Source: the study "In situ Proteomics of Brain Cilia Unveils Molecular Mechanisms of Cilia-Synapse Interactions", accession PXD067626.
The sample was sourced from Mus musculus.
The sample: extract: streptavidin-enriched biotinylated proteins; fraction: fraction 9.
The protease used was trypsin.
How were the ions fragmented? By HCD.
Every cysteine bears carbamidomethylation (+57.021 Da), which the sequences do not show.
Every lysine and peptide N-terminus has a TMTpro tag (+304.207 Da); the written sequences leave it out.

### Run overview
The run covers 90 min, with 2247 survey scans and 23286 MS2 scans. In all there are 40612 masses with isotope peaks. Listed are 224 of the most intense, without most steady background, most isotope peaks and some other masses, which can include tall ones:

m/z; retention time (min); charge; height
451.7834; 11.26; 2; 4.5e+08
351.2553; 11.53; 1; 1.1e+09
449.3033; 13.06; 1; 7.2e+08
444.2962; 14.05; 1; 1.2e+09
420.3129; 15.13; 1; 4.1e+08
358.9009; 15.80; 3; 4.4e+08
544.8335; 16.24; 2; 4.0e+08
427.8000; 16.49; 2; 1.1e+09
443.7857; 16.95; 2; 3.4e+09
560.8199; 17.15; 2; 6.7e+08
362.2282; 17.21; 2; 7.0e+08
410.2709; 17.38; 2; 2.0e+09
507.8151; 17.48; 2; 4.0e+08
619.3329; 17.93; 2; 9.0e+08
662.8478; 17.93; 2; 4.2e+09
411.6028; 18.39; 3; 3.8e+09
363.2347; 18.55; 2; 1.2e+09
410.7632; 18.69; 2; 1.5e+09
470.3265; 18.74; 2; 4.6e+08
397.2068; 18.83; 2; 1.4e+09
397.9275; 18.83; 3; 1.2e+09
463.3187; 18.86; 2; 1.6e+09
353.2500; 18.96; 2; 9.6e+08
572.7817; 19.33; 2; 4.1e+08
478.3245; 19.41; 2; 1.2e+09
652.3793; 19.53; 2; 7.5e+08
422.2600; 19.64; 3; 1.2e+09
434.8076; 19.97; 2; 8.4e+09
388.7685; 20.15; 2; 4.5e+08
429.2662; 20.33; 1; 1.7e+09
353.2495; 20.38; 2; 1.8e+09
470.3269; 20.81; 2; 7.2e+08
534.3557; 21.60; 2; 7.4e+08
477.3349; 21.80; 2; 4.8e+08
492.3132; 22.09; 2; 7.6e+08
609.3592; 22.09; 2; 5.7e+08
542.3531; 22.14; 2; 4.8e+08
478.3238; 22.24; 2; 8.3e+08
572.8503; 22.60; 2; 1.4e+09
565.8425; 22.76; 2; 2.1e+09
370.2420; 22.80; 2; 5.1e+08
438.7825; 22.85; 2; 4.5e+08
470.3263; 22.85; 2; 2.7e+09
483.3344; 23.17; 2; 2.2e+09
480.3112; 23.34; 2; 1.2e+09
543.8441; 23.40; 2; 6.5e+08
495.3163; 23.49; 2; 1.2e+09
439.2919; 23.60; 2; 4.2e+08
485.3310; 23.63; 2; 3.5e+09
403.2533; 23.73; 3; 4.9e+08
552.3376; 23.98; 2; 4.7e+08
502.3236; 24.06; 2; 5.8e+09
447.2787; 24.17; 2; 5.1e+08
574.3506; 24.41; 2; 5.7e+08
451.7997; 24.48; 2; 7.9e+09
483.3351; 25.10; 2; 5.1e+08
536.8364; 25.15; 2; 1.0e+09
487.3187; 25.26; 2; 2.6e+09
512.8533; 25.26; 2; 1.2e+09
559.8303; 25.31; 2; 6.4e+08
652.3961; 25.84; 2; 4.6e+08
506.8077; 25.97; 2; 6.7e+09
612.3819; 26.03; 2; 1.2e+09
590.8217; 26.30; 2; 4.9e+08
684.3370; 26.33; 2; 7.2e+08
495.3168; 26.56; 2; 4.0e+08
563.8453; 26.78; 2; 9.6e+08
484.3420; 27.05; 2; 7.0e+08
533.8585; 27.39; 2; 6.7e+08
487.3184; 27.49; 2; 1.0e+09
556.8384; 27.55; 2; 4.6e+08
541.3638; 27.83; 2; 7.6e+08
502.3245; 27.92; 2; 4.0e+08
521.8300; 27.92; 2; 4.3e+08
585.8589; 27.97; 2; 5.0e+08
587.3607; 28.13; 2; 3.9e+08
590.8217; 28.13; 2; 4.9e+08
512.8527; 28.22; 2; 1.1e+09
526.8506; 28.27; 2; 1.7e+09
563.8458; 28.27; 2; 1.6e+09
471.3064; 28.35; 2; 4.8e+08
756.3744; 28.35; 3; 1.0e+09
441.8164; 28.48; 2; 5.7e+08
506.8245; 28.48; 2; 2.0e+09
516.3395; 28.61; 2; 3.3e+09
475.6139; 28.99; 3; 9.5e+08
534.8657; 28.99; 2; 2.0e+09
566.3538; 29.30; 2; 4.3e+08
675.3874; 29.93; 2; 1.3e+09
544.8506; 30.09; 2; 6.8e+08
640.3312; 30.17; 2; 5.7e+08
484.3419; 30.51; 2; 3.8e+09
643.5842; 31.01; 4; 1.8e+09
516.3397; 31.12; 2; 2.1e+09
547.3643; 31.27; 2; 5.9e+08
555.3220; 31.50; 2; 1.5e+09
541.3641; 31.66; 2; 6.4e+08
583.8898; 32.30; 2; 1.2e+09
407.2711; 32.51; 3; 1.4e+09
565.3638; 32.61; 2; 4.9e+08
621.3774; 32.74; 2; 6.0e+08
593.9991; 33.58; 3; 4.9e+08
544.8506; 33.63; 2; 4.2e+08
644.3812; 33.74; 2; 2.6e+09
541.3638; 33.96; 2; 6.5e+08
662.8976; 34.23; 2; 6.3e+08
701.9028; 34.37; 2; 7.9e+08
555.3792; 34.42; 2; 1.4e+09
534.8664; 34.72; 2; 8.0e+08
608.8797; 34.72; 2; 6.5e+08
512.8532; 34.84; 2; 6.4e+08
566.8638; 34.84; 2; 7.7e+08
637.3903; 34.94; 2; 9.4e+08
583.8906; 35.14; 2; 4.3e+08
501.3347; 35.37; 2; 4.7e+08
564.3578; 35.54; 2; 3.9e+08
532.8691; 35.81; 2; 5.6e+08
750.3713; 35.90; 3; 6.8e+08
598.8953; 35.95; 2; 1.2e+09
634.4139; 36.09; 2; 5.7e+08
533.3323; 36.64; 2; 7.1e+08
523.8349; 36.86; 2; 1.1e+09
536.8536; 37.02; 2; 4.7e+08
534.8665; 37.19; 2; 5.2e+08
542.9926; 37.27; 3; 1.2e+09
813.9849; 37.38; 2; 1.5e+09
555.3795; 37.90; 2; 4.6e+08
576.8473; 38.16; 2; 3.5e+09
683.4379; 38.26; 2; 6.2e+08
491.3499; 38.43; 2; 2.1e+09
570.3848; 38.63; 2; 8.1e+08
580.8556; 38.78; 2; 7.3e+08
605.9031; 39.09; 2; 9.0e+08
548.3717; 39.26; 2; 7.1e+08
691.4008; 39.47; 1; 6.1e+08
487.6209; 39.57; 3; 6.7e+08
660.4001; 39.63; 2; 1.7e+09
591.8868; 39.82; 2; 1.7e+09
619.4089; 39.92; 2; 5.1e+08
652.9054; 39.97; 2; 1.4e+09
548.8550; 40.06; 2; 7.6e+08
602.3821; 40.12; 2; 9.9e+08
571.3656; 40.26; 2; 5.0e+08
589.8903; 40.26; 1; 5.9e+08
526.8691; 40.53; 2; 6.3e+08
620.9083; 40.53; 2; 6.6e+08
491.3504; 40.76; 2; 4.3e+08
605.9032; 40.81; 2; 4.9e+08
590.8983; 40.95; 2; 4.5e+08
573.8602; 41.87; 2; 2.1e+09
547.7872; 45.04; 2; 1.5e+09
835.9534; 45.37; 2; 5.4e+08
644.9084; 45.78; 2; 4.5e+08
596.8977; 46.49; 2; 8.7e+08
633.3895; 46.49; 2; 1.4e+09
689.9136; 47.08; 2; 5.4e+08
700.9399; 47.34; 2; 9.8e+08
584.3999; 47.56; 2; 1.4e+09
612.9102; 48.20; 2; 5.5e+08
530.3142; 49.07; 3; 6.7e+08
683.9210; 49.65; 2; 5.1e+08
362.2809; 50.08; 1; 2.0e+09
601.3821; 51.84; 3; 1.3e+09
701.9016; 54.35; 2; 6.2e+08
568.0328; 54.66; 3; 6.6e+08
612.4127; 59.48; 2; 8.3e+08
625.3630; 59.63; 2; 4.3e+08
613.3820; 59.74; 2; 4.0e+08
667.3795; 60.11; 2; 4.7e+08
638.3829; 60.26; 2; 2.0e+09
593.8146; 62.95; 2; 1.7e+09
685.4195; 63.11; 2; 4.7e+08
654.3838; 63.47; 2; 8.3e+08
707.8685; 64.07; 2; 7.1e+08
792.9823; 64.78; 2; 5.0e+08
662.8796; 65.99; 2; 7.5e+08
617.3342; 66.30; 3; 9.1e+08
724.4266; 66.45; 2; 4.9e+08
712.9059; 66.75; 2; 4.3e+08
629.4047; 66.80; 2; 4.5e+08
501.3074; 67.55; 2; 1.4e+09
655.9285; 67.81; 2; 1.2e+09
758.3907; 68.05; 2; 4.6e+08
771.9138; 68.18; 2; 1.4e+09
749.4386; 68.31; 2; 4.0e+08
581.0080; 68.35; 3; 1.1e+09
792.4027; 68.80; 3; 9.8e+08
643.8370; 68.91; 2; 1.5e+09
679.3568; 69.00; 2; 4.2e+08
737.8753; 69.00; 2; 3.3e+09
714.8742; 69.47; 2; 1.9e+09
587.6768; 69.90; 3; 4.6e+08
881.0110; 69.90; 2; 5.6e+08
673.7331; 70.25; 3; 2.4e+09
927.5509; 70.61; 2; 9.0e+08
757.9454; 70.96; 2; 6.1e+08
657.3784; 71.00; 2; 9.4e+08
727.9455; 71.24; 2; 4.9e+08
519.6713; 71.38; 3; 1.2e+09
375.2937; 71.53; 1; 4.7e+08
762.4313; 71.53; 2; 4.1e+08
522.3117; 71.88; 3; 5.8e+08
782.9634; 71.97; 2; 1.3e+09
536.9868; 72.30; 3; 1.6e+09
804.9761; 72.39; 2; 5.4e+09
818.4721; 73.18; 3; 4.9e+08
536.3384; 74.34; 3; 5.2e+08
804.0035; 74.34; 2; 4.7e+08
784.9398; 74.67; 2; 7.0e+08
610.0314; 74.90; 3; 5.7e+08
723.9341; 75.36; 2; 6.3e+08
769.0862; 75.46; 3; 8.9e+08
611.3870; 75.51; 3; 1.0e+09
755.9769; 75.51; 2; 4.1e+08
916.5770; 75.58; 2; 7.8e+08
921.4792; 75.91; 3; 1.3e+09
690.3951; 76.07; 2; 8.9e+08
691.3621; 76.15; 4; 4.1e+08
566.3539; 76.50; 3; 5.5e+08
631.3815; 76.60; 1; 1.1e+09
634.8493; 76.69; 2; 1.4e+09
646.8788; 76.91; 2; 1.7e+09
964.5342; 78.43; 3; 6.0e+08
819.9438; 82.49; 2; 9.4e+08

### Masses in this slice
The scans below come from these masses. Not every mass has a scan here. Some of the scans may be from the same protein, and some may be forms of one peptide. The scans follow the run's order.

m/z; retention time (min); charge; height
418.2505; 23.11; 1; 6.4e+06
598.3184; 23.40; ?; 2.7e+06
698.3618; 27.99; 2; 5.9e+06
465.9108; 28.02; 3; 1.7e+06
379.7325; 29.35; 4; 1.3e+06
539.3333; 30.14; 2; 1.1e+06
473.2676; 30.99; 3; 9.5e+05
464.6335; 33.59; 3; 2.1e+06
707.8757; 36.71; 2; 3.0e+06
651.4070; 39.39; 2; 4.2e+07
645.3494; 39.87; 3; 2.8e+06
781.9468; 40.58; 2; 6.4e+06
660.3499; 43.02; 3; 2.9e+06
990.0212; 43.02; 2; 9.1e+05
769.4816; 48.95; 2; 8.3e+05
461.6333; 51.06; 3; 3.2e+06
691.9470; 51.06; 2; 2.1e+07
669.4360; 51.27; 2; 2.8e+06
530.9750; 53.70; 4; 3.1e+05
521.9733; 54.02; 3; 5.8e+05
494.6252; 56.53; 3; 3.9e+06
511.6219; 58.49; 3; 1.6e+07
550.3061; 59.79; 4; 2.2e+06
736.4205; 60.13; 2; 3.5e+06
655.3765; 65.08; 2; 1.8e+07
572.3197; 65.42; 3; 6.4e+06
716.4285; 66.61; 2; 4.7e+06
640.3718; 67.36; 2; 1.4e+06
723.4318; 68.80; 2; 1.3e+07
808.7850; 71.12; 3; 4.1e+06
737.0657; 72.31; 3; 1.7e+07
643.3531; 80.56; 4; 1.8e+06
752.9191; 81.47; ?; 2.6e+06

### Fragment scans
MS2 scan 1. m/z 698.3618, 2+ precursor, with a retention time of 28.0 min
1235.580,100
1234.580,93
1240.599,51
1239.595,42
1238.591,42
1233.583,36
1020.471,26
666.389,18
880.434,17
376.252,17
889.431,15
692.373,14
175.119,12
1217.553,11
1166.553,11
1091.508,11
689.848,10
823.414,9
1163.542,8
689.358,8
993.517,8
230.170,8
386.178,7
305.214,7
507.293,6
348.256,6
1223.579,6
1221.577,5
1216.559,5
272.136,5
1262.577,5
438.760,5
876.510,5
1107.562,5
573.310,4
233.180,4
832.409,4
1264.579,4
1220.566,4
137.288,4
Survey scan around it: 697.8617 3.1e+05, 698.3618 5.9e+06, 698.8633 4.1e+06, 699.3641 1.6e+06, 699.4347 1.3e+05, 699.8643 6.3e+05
Peaks accounted for: y1 = 175.12, y2-17 = 272.14, whole tag = 305.21, a1 = 348.26, b1 = 376.25, y3-17 = 386.18, b2 = 507.29, y5 = 573.31, p-18(2+) = 689.36, p-17(2+) = 689.85, b5 = 692.37, b6 = 823.41, y8 = 832.41, b7 = 880.43, y9 = 889.43, b8 = 993.52, y10 = 1020.47, b9 = 1107.56
Possible peptides:
- AMGGAMGINNR (confidence 0.99)

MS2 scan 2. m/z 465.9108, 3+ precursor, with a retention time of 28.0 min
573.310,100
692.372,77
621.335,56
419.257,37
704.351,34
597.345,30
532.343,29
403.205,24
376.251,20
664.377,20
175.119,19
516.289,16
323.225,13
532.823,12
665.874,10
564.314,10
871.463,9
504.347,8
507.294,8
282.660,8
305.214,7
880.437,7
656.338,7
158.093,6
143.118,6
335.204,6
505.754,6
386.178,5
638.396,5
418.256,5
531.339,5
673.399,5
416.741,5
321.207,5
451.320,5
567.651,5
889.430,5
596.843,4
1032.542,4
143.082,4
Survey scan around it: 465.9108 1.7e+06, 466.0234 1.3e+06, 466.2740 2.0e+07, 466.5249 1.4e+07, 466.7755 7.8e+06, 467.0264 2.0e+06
Same neutral mass as scan 1, at another charge and at about the same time. The peaks in common include scan 1's b1, b2, b5, b7, y1, y5 and y9.
Peaks accounted for: y1-17 = 158.09, y1 = 175.12, whole tag = 305.21, b1 = 376.25, y3-17 = 386.18, y3 = 403.21, b2 = 507.29, y4 = 516.29, b3 = 564.31, y5 = 573.31, b4 = 621.34, a5 = 664.38, b5 = 692.37, y6 = 704.35, b7 = 880.44, y9 = 889.43
Possible peptides:
- AMGGAMGINNR (confidence 0.99)

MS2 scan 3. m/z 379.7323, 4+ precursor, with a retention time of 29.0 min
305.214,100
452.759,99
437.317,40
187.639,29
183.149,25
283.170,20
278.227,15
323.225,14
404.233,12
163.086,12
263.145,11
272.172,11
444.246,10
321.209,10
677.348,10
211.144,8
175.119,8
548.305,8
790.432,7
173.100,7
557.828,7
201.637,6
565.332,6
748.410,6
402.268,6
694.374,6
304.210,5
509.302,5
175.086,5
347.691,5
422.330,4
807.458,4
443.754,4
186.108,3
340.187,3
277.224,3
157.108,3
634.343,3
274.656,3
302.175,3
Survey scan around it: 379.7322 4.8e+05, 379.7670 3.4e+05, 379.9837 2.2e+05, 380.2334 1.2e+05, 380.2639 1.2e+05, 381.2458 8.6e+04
Peaks accounted for: y1-18 = 157.11, y1 = 175.12, internal PL-28 = 183.15, internal PL = 211.14, y2 = 272.17, y4-17(2+) = 274.66, y4(2+) = 283.17, y7(3+) = 302.18, whole tag = 305.21, internal PLE = 340.19, y5(2+) = 347.69, b1 = 402.27, y6(2+) = 404.23, y7-18(2+) = 443.75, y7-17(2+) = 444.25, y7(2+) = 452.76, y8(2+) = 509.30, y4-17 = 548.31, y9(2+) = 557.83, y4 = 565.33, y5-17 = 677.35, y5 = 694.37, y6-17 = 790.43, y6 = 807.46
Possible peptides:
- PPLPLEHRPR (confidence 0.99)

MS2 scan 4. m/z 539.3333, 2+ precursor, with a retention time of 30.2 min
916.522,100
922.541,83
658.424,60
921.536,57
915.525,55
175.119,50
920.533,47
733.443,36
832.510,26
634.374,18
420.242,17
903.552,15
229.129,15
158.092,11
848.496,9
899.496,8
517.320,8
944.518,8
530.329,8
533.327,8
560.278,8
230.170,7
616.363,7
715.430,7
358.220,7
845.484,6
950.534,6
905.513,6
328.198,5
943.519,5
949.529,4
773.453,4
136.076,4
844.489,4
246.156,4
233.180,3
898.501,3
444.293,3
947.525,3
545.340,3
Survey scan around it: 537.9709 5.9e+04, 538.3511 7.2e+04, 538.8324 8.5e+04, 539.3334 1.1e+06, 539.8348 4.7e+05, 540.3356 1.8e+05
Peaks accounted for: y1-17 = 158.09, y1 = 175.12, y2-17 = 229.13, y2 = 246.16, y3-17 = 328.20, b1 = 420.24, y4 = 444.29, p-18(2+) = 530.33, b2 = 533.33, y5 = 545.34, b3-18 = 616.36, b3 = 634.37, y6 = 658.42, b4-18 = 715.43, b4 = 733.44, b5 = 832.51, b6 = 903.55
Possible peptides:
- DITVVAR (confidence 0.99)

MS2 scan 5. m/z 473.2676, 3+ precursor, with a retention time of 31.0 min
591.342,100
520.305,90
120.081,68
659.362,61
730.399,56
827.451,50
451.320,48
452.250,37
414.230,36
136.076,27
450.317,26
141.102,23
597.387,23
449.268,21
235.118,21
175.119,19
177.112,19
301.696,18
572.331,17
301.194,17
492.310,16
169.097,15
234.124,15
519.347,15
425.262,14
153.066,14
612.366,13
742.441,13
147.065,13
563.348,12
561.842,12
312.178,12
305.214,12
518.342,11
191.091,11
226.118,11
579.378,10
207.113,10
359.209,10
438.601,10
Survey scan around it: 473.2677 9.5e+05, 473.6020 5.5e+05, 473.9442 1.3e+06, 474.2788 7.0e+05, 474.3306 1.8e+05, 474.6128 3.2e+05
Peaks accounted for: F immonium = 120.08, internal AP-28 = 141.10, internal AP = 169.10, y1 = 175.12, whole tag = 305.21, y2 = 312.18, y7(2+) = 414.23, y3 = 425.26, b2 = 449.27, a3 = 492.31, b3 = 520.31, a4 = 563.35, y4 = 572.33, b4 = 591.34, y5 = 659.36, y6 = 730.40, y7 = 827.45
Possible peptides:
- SGAAPASFLHR (confidence 0.99)

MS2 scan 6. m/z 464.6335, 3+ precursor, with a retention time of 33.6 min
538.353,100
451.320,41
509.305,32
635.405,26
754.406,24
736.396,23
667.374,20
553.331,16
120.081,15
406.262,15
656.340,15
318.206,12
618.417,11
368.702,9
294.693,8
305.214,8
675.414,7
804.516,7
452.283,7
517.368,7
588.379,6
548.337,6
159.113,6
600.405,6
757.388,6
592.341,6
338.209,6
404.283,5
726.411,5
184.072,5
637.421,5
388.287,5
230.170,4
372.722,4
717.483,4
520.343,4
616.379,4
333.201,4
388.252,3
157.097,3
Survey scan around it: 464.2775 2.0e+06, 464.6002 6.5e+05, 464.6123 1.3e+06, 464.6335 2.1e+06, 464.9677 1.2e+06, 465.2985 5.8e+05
Peaks accounted for: y2(2+) = 294.69, whole tag = 305.21, y3(2+) = 338.21, y1 = 451.32, y2 = 588.38, b3-18 = 600.41, b3 = 618.42, y3 = 675.41, b4 = 717.48, b5 = 804.52
Possible peptides:
- SLLVSHK (confidence 0.45)

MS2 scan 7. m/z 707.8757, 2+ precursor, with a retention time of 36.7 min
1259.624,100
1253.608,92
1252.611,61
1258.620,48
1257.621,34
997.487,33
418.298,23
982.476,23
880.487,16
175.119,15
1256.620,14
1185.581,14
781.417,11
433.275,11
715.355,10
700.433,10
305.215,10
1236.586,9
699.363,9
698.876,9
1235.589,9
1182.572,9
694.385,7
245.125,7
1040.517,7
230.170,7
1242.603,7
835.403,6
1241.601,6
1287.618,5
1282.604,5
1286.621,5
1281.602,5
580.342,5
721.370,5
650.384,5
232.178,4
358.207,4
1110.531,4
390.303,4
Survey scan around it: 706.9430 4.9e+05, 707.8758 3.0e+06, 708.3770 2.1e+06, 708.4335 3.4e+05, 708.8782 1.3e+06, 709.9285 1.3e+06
Peaks accounted for: y1 = 175.12, y2-17 = 245.13, whole tag = 305.22, y3-17 = 358.21, b1 = 433.28, b2 = 580.34, b3 = 694.39, p-18(2+) = 698.88, p-17(2+) = 699.36, y6 = 721.37, b4 = 781.42, y7 = 835.40, b5 = 880.49, y8 = 982.48, b6 = 1040.52
Possible peptides:
- QFNSVCLSR (confidence 0.99)

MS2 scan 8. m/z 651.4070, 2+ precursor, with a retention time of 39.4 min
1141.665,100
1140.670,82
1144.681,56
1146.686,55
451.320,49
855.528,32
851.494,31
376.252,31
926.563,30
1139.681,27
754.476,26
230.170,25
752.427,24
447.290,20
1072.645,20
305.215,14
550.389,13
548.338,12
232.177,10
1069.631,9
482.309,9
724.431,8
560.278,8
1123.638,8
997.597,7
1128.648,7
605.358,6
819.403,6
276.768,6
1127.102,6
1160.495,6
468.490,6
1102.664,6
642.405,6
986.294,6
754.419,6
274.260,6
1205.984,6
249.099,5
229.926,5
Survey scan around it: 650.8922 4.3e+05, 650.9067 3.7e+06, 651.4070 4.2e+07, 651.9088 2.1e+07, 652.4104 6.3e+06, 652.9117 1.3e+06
Peaks accounted for: whole tag = 305.22, b1 = 376.25, b2 = 447.29, y1 = 451.32, b3 = 548.34, y2 = 550.39, b4 = 605.36, p-18(2+) = 642.41, a5 = 724.43, b5 = 752.43, y4 = 754.48, b6 = 851.49, y5 = 855.53, y6 = 926.56
Possible peptides:
- AATGFVK (confidence 0.99)

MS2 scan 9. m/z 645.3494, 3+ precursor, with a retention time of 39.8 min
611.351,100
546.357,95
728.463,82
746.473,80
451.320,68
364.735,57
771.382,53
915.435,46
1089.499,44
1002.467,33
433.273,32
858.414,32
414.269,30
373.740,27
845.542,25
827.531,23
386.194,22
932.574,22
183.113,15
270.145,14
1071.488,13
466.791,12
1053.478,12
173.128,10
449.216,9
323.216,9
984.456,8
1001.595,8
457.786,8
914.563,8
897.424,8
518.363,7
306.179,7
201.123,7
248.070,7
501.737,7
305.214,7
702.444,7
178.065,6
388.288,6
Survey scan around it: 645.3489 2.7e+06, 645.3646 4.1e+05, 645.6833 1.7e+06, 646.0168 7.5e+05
Peaks accounted for: internal VT-28 = 173.13, internal VT-18 = 183.11, internal VT = 201.12, internal SC = 248.07, whole tag = 305.21, y2(2+) = 306.18, y3(2+) = 386.19, b2 = 433.27, y5-18(2+) = 449.22, y1 = 451.32, y6(2+) = 501.74, a3 = 518.36, b3 = 546.36, y2 = 611.35, b5-18 = 728.46, b5 = 746.47, y3 = 771.38, b6-18 = 827.53, b6 = 845.54, y4 = 858.41, y5-18 = 897.42, b7-18 = 914.56, y5 = 915.44, b7 = 932.57, y6-18 = 984.46, b8-18 = 1001.60, y6 = 1002.47, y7-18 = 1071.49, y7 = 1089.50
Possible peptides:
- GAIVTVSSGSCCK (confidence 0.99)

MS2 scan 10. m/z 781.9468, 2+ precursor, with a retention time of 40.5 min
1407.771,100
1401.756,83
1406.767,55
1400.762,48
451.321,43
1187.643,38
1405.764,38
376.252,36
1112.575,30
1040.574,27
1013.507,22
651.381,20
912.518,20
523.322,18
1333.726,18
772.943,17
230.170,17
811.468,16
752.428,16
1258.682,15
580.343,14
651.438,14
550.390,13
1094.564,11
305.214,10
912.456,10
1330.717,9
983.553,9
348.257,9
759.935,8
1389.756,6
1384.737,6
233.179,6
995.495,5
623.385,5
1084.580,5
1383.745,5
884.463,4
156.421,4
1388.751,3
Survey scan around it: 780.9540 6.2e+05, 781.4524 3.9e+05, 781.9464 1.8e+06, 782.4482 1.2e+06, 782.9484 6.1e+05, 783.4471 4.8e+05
Peaks accounted for: whole tag = 305.21, a1 = 348.26, b1 = 376.25, y1 = 451.32, b2 = 523.32, y2 = 550.39, b3 = 580.34, a4 = 623.39, b4 = 651.38, y3 = 651.44, b5 = 752.43, p-18(2+) = 772.94, y4 = 811.47, a6 = 884.46, b6 = 912.46, y5 = 912.52, y6 = 983.55, b7-18 = 995.50, b7 = 1013.51, y7 = 1040.57, a8 = 1084.58, b8-18 = 1094.56, b8 = 1112.58, y8 = 1187.64
Possible peptides:
- AFGATCTVK (confidence 0.99)

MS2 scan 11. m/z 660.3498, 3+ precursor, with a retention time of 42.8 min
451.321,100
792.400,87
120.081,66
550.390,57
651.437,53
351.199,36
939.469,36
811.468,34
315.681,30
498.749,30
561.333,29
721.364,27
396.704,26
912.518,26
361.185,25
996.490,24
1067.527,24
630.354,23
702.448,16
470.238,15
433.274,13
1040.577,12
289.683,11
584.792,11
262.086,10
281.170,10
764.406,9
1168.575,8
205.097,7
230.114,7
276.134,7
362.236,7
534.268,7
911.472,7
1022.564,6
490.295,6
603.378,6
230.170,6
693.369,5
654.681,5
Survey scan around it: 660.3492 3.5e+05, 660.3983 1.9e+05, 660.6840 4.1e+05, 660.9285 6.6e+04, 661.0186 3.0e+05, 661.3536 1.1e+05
Compared with scan 10, the neutral mass is about 416.15 Da heavier. Recurring here: that scan's y1, y2, y3, y4, y5 and y7. Shifted by that mass: that scan's b1 to 792.40 (b5 here), b2 to 939.47 (b6 here), b3 to 996.49 (b7 here), b4 to 1067.53 (b8 here), b5 to 1168.58 (b9 here).
Peaks accounted for: F immonium = 120.08, internal FG = 205.10, internal GAT = 230.11, internal TC = 262.09, internal AFG = 276.13, b1 = 362.24, b2 = 433.27, y1 = 451.32, y2 = 550.39, b3 = 561.33, y3 = 651.44, p-17(3+) = 654.68, a4 = 693.37, b4 = 721.36, a5 = 764.41, b5 = 792.40, y4 = 811.47, a6 = 911.47, y5 = 912.52, b6 = 939.47, b7 = 996.49, y7-18 = 1022.56, y7 = 1040.58, b8 = 1067.53, b9 = 1168.58
Possible peptides:
- GAQCAFGATCTVK (confidence 0.99)

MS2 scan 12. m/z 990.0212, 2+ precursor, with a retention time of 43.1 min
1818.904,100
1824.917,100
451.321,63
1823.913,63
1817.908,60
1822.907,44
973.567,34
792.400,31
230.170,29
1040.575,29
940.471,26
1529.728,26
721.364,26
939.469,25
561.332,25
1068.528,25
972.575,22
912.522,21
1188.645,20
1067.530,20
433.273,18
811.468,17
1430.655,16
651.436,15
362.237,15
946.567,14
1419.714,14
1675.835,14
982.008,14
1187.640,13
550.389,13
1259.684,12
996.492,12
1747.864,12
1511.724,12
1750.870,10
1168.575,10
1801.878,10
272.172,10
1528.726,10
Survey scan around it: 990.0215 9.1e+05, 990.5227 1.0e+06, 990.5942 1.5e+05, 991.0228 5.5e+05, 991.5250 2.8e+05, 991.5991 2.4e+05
The same neutral mass as scan 11, at another charge and at about the same time. Shared peaks include that scan's b8, b9, y1, y2, y3, y4, y5 and y7.
Peaks accounted for: b1 = 362.24, b2 = 433.27, y1 = 451.32, y2 = 550.39, b3 = 561.33, y3 = 651.44, b4 = 721.36, b5 = 792.40, y4 = 811.47, y5 = 912.52, b6 = 939.47, b6 13C = 940.47, b7 = 996.49, y7 = 1040.58, b8 = 1067.53, b8 13C = 1068.53, b9 = 1168.58, y8 = 1187.64, b12 = 1528.73
Possible peptides:
- GAQCAFGATCTVK (confidence 0.99)

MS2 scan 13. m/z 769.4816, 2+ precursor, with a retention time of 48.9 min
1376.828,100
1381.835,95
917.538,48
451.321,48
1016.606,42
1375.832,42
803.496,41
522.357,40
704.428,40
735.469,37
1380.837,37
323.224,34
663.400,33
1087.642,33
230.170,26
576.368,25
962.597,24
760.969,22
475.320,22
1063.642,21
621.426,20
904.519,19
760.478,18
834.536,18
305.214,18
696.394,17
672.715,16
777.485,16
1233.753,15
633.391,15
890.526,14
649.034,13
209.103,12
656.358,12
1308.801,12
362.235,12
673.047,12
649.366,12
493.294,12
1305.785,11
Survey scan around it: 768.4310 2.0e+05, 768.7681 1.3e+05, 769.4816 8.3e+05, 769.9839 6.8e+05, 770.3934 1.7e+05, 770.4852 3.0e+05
Peaks accounted for: whole tag = 305.21, b1 = 362.24, y1 = 451.32, b2 = 475.32, y2 = 522.36, b3 = 576.37, y3 = 621.43, b4 = 633.39, b5 = 704.43, y4 = 735.47, p-18(2+) = 760.48, p-17(2+) = 760.97, b6 = 803.50, y5 = 834.54, b7 = 917.54, y7 = 962.60, b8 = 1016.61, y8 = 1063.64, b9 = 1087.64
Possible peptides:
- GLTGAVNVAK (confidence 0.99)

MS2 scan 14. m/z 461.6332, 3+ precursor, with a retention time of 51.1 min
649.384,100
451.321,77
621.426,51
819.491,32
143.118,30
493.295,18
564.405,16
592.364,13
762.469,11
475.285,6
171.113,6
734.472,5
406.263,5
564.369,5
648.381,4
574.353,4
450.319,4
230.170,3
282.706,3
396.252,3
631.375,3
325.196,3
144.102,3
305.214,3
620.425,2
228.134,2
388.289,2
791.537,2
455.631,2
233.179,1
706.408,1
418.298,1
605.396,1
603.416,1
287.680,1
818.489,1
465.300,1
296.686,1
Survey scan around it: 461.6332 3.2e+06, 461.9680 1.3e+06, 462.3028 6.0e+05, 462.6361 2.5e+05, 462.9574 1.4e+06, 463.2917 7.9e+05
Peaks accounted for: internal GI-28 = 143.12, internal GI = 171.11, internal GIG = 228.13, y2(2+) = 282.71, whole tag = 305.21, b1 = 406.26, y1 = 451.32, p-18(3+) = 455.63, a2 = 465.30, b2-18 = 475.29, b2 = 493.30, a3 = 564.37, y2 = 564.41, b3-18 = 574.35, b3 = 592.36, y3-18 = 603.42, y3 = 621.43, b4-18 = 631.38, b4 = 649.38, a5 = 734.47, b5 = 762.47, y5 = 791.54, b6 = 819.49
Possible peptides:
- TSVGIGLK (confidence 0.99)

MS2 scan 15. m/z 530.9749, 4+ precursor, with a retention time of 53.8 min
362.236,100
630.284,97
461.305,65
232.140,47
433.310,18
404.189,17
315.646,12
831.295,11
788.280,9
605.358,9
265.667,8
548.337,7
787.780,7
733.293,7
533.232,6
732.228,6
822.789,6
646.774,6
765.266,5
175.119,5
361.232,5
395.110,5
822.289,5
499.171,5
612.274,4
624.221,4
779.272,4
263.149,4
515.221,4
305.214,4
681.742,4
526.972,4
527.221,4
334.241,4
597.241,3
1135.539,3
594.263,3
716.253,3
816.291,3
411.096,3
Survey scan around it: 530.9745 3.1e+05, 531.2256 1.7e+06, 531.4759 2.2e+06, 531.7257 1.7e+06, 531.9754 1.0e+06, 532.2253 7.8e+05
Peaks accounted for: none
Possible peptides: no peptide assigned

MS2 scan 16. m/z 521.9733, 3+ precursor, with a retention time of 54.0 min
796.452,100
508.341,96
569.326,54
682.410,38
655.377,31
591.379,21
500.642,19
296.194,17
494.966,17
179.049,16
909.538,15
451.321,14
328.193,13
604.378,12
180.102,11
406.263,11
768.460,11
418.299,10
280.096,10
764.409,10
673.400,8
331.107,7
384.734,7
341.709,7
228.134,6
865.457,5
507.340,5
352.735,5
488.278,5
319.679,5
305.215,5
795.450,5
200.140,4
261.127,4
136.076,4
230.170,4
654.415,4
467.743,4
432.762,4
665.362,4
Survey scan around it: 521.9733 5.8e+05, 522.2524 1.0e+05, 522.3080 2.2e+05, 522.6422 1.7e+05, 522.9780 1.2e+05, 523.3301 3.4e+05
Peaks accounted for: Y immonium = 136.08, internal LN-28 = 200.14, internal LN = 228.13, internal LM(ox) = 261.13, y3-64(2+) = 296.19, whole tag = 305.22, y3-17(2+) = 319.68, y3(2+) = 328.19, y4-64(2+) = 352.74, y4(2+) = 384.73, b1 = 406.26, y1 = 451.32, p-64(3+) = 500.64, y2 = 508.34, b2 = 569.33, y3-64 = 591.38, a3 = 654.42, y3 = 655.38, b3 = 682.41, y4 = 768.46, b4 = 796.45, b5 = 909.54
Possible peptides:
- TYLNLM(ox)GK (confidence 0.99)

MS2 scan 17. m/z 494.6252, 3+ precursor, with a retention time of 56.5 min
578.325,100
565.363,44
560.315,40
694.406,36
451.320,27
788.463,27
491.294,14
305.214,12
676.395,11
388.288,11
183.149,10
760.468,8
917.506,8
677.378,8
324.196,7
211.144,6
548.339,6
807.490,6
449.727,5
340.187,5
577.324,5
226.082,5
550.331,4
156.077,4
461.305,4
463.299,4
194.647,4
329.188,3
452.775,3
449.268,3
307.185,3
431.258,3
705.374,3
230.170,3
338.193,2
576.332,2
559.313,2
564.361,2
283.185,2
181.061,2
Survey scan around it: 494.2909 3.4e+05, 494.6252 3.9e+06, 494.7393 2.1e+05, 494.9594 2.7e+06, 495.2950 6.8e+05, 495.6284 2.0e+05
Peaks accounted for: internal PL-28 = 183.15, internal PL = 211.14, y2(2+) = 283.19, whole tag = 305.21, internal PLE = 340.19, y1 = 451.32, y5(2+) = 452.78, a1 = 463.30, b1 = 491.29, y2-17 = 548.34, a2 = 550.33, b2-18 = 560.32, y2 = 565.36, b2 = 578.33, y3-18 = 676.40, y3-17 = 677.38, y3 = 694.41, a4 = 760.47, b4 = 788.46, y4 = 807.49, b5 = 917.51
Possible peptides:
- WSPLENK (confidence 0.99)

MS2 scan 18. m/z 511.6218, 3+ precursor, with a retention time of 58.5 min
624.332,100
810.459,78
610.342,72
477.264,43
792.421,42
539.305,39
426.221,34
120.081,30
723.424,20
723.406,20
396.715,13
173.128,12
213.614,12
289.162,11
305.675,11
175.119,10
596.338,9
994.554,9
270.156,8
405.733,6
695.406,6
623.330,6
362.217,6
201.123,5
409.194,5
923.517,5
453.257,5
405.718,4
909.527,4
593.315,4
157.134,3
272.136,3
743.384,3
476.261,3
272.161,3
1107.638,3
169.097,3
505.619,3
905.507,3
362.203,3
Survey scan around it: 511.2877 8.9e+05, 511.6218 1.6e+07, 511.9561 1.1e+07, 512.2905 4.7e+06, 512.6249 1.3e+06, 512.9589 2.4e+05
Peaks accounted for: F immonium = 120.08, internal SL-28 = 173.13, y1 = 175.12, internal SL = 201.12, y3(2+) = 213.61, y4(2+) = 270.16, y2-17 = 272.14, internal SLA = 272.16, y2 = 289.16, y5(2+) = 305.68, y6(2+) = 362.22, y7(2+) = 405.73, y3-17 = 409.19, y3 = 426.22, b2 = 477.26, p-18(3+) = 505.62, y4 = 539.31, y5-17 = 593.32, a3 = 596.34, y5 = 610.34, b3 = 624.33, a4 = 695.41, b4 = 723.41, y6 = 723.42, b5-18 = 792.42, y7 = 810.46, b6-18 = 905.51, y8 = 909.53, b6 = 923.52, b7 = 994.55, b8 = 1107.64
Possible peptides:
- GDFVSLALHNR (confidence 0.99)

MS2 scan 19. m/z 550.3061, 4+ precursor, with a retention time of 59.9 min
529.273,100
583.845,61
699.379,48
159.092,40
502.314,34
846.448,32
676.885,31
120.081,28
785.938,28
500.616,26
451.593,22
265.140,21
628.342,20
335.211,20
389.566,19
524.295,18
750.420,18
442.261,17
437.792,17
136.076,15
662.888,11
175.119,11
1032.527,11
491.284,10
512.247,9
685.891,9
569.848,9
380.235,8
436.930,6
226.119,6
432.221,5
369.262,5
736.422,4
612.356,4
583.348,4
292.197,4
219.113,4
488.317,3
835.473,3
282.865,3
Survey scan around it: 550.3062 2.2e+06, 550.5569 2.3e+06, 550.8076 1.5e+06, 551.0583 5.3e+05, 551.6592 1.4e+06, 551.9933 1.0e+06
Peaks accounted for: F immonium = 120.08, Y immonium = 136.08, W immonium = 159.09, y1 = 175.12, internal FA = 219.11, internal PQ = 226.12, y4(2+) = 265.14, b2(3+) = 292.20, b3(3+) = 335.21, b1(2+) = 369.26, b4(3+) = 389.57, y3 = 432.22, b2(2+) = 437.79, b5(3+) = 451.59, b6(3+) = 500.62, b3(2+) = 502.31, y4-17 = 512.25, b7(3+) = 524.30, y4 = 529.27, b4(2+) = 583.85, y5 = 628.34, b5(2+) = 676.89, y6 = 699.38, b6(2+) = 750.42, b7(2+) = 785.94, b8(2+) = 835.47, y7 = 846.45, y8 = 1032.53
Possible peptides:
- KHEYWFAVPQER (confidence 0.99)

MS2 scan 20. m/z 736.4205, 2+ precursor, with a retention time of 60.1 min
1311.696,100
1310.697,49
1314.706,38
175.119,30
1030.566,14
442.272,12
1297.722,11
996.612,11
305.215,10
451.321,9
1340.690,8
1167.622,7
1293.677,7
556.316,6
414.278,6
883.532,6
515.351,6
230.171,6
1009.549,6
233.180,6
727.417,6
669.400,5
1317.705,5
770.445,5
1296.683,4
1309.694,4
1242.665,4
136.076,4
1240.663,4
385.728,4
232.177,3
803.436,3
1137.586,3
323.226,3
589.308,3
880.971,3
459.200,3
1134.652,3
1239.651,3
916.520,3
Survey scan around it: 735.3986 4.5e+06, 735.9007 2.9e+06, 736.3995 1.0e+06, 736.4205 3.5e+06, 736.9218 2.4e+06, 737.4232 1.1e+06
Peaks accounted for: y1 = 175.12, whole tag = 305.22, b4(2+) = 385.73, a1 = 414.28, b1 = 442.27, y3-17 = 459.20, b2 = 556.32, y4 = 589.31, b3 = 669.40, p-18(2+) = 727.42, b4 = 770.45, y6 = 803.44, b5 = 883.53, y7 = 916.52, b6 = 996.61, y8 = 1030.57, b8 = 1297.72
Possible peptides:
- HNITLLWDR (confidence 0.99)

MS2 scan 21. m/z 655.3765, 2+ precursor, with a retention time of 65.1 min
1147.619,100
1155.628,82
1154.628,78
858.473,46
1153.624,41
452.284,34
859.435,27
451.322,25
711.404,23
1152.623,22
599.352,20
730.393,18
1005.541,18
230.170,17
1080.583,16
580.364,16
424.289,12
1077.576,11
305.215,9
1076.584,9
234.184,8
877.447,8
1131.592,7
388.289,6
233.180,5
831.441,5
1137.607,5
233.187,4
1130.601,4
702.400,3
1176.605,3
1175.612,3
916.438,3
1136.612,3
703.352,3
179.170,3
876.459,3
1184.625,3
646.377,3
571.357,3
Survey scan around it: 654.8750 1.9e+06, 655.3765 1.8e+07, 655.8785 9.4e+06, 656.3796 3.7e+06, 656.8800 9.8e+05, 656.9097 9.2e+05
Peaks accounted for: none
Possible peptides: unassigned

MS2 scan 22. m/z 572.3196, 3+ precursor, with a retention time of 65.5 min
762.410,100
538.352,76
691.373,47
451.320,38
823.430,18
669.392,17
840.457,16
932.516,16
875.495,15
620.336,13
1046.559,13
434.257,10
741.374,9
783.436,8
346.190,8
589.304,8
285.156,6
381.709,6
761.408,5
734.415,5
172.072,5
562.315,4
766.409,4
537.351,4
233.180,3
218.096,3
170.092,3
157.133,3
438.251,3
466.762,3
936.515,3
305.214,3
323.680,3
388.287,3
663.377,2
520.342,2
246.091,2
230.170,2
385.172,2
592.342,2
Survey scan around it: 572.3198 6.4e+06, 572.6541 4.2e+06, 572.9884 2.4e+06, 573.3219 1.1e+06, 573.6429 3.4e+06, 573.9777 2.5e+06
Peaks accounted for: internal GN = 172.07, internal NM-28 = 218.10, internal NM = 246.09, internal LGN = 285.16, whole tag = 305.21, b1 = 434.26, y1 = 451.32, y2-18 = 520.34, y2 = 538.35, a2 = 592.34, b2 = 620.34, a3 = 663.38, y3 = 669.39, b3 = 691.37, a4 = 734.42, b4 = 762.41, y4-17 = 766.41, y4 = 783.44, y5-17 = 823.43, y5 = 840.46, b5 = 875.50, b6 = 932.52, y6-17 = 936.52, b7 = 1046.56
Possible peptides:
- EWAALGNMSK (confidence 0.99)

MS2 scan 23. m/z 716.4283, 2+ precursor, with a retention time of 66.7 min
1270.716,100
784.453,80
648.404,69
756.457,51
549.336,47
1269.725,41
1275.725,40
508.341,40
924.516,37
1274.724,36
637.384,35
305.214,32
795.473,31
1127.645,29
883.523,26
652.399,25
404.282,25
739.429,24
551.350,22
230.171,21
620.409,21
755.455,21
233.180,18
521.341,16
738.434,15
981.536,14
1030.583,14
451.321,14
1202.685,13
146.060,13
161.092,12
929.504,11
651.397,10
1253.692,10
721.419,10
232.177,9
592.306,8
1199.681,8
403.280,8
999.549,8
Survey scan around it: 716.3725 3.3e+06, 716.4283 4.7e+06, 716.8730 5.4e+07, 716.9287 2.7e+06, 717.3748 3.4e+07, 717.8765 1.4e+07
Peaks accounted for: whole tag = 305.21, y1 = 451.32, y2 = 508.34, a2 = 521.34, b2 = 549.34, a3 = 620.41, y3 = 637.38, b3 = 648.40, y4 = 784.45, b4 = 795.47, y5 = 883.52, b5 = 924.52, b6 = 981.54, y6 = 1030.58
Possible peptides:
- PFVFEGK (confidence 0.99)

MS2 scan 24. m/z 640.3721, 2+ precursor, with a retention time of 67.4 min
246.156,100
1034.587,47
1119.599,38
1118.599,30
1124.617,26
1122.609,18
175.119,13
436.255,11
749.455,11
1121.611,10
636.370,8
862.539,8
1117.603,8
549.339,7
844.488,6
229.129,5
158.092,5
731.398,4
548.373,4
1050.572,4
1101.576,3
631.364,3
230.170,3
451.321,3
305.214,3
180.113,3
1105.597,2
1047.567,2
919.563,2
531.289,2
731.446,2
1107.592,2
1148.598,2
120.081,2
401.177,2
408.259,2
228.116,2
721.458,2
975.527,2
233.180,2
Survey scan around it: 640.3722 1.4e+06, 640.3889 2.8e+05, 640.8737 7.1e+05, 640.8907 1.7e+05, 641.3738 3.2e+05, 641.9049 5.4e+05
Peaks accounted for: y1-17 = 158.09, y1 = 175.12, y2-17 = 229.13, y2 = 246.16, whole tag = 305.21, y4-17 = 401.18, a1 = 408.26, b1 = 436.26, y5 = 531.29, b2 = 549.34, p-18(2+) = 631.36, b3 = 636.37, a4 = 721.46, y7 = 731.40, b4-18 = 731.45, b4 = 749.46, y8 = 844.49, b5 = 862.54, b6 = 919.56, b7 = 1034.59
Possible peptides:
- MISILGDAR (confidence 0.99)

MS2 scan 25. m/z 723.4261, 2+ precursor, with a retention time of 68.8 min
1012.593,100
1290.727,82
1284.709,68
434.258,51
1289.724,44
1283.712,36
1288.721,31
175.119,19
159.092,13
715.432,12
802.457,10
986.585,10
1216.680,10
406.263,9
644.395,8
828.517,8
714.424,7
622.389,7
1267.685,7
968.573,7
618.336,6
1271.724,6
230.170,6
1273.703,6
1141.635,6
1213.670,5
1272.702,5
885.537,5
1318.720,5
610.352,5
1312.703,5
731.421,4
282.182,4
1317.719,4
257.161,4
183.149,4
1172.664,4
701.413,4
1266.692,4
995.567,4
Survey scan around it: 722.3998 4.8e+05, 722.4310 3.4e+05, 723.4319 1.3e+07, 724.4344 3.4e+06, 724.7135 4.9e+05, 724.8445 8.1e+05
Peaks accounted for: W immonium = 159.09, y1 = 175.12, y2-17 = 257.16, internal PIA = 282.18, a1 = 406.26, b1 = 434.26, y5 = 618.34, b3 = 644.40, p-18(2+) = 714.42, b4 = 715.43, y6 = 731.42, y7 = 802.46, b5 = 828.52, b6 = 885.54, b7-18 = 968.57, b7 = 986.59, y9-17 = 995.57, y9 = 1012.59, b8 = 1172.66, b9 = 1271.72
Possible peptides:
- EPIALGTWVR (confidence 0.99)

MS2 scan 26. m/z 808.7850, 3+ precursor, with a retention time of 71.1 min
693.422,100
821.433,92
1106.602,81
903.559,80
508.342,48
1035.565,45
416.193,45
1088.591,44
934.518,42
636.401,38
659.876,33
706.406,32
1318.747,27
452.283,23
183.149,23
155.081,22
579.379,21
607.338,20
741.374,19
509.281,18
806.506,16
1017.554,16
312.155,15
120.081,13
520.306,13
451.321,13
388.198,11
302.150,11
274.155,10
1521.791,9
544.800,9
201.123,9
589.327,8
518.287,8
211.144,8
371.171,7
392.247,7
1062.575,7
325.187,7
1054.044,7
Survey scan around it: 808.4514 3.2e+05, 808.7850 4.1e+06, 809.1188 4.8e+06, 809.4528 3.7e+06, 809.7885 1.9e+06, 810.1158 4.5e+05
Peaks accounted for: F immonium = 120.08, internal PG = 155.08, internal PL-28 = 183.15, internal PL = 211.14, internal PGF = 302.15, internal NPL = 325.19, b1 = 392.25, internal PGFN = 416.19, y1 = 451.32, y7(2+) = 452.28, y2 = 508.34, b2 = 520.31, y3 = 579.38, b3-18 = 589.33, b3 = 607.34, y4 = 636.40, y11(2+) = 659.88, y5 = 693.42, b4 = 706.41, y6 = 806.51, b5 = 821.43, y7 = 903.56, b6 = 934.52, b7-18 = 1017.55, b7 = 1035.57, b8-18 = 1088.59, b8 = 1106.60, y11 = 1318.75, b12 = 1521.79
Possible peptides:
- SQSVDITAPGFNPLGGAGK (confidence 0.99)

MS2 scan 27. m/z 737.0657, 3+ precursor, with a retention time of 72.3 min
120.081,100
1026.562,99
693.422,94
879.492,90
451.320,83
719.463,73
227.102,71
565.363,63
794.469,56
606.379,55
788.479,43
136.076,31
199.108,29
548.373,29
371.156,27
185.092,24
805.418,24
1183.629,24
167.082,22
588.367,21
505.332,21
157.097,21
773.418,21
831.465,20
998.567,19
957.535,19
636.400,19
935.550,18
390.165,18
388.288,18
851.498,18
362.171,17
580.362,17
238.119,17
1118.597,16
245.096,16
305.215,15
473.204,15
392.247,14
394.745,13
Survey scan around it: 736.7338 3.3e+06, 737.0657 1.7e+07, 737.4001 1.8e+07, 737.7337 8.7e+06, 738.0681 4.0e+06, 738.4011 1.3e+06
Peaks accounted for: F immonium = 120.08, Y immonium = 136.08, internal PE-28 = 199.11, internal PE = 227.10, whole tag = 305.22, internal PEY = 390.17, b1 = 392.25, y1 = 451.32, b2 = 505.33, y2 = 565.36, b3-18 = 588.37, b3 = 606.38, y3 = 636.40, y4 = 693.42, b4 = 719.46, y5 = 794.47, a5 = 851.50, b5 = 879.49, y6 = 957.54, a6 = 998.57, b6 = 1026.56, y8 = 1183.63
Possible peptides:
- SLTICFPEYTGANK (confidence 0.99)

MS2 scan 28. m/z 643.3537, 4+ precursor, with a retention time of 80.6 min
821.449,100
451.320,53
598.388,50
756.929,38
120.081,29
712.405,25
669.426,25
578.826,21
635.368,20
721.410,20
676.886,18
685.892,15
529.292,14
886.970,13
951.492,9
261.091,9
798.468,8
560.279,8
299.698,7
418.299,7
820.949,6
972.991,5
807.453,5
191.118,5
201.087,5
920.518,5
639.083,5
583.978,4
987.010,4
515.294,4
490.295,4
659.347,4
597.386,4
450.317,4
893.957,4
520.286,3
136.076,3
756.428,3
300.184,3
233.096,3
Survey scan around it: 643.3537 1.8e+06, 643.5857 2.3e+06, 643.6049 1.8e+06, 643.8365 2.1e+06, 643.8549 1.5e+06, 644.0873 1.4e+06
Peaks accounted for: F immonium = 120.08, internal AE = 201.09, internal EM-28 = 233.10, internal EM = 261.09, y2(2+) = 299.70, b1 = 418.30, y1 = 451.32, b7-18(2+) = 520.29, b7(2+) = 529.29, b8(2+) = 578.83, y2 = 598.39, b9(2+) = 635.37, y3 = 669.43, b10-18(2+) = 676.89, b10(2+) = 685.89, b11-18(2+) = 712.41, b11(2+) = 721.41, b12(2+) = 756.93, y4 = 798.47, b13(2+) = 821.45, b14(2+) = 886.97, b6 = 920.52, b15(2+) = 951.49, b16(2+) = 987.01
Possible peptides:
- LPNFGSHVLTAAEMEAFK (confidence 0.99)

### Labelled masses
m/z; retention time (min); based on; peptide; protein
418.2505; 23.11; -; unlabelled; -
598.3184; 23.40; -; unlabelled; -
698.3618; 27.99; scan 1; AMGGAMGINNR; Nono
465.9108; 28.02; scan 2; AMGGAMGINNR; Nono
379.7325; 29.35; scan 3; PPLPLEHRPR; Agrn
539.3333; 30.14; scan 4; DITVVAR; Tmeff1
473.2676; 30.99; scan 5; SGAAPASFLHR; Hsdl1
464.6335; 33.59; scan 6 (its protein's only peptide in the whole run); SLLVSHK (only a guess); Zfp1, if the peptide is right (rests on one peptide)
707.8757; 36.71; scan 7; QFNSVCLSR; Agrn
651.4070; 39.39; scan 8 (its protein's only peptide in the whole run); AATGFVK; Snca (rests on one peptide)
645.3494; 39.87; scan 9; GAIVTVSSGSCCK; Hsdl1
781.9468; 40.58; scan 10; AFGATCTVK; Agrn
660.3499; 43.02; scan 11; GAQCAFGATCTVK; Agrn
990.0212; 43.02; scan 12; GAQCAFGATCTVK; Agrn
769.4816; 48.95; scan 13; GLTGAVNVAK; Plin4
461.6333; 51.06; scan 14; TSVGIGLK; Agrn
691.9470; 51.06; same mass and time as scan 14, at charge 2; TSVGIGLK; Agrn
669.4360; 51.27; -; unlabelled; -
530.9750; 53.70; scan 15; unlabelled; -
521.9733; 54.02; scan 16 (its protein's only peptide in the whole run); TYLNLM(ox)GK; Pkp1 (rests on one peptide)
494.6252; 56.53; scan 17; WSPLENK; Arpc1a
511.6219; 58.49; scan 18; GDFVSLALHNR; Agrn
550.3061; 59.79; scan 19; KHEYWFAVPQER; Oxr1
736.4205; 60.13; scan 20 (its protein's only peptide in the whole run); HNITLLWDR; Clpb (rests on one peptide)
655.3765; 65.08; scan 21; unlabelled; -
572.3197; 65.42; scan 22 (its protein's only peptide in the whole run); EWAALGNMSK; Acbd3 (rests on one peptide)
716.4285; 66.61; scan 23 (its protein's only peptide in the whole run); PFVFEGK; Agtpbp1 (rests on one peptide)
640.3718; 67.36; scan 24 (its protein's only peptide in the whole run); MISILGDAR; Lrrc49 (rests on one peptide)
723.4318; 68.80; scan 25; EPIALGTWVR; Agrn
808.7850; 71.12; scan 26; SQSVDITAPGFNPLGGAGK; Oxr1
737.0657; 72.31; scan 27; SLTICFPEYTGANK; Gnai2
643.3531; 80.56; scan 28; LPNFGSHVLTAAEMEAFK; Gapvd1
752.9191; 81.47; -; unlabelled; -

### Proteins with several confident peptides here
- Scans 3, 7, 10, 11, 12, 14, 18 and 25: 7 peptides of Agrin (Agrn, A2ASQ1). These scans cover residues 2-11, 295-303, 365-377, 1392-1399, 1570-1580 and 1599-1608 of its 1950 residues.
- Scans 5 and 9: 2 peptides of Inactive hydroxysteroid dehydrogenase-like protein 1 (Hsdl1, Q8BTX9). These scans cover residues 198-210 and 254-264 of its 330 residues.
- Scans 19 and 26: 2 peptides of Oxidation resistance protein 1 (Oxr1, Q4KMM3). These scans cover residues 13-31 and 580-591 of its 866 residues.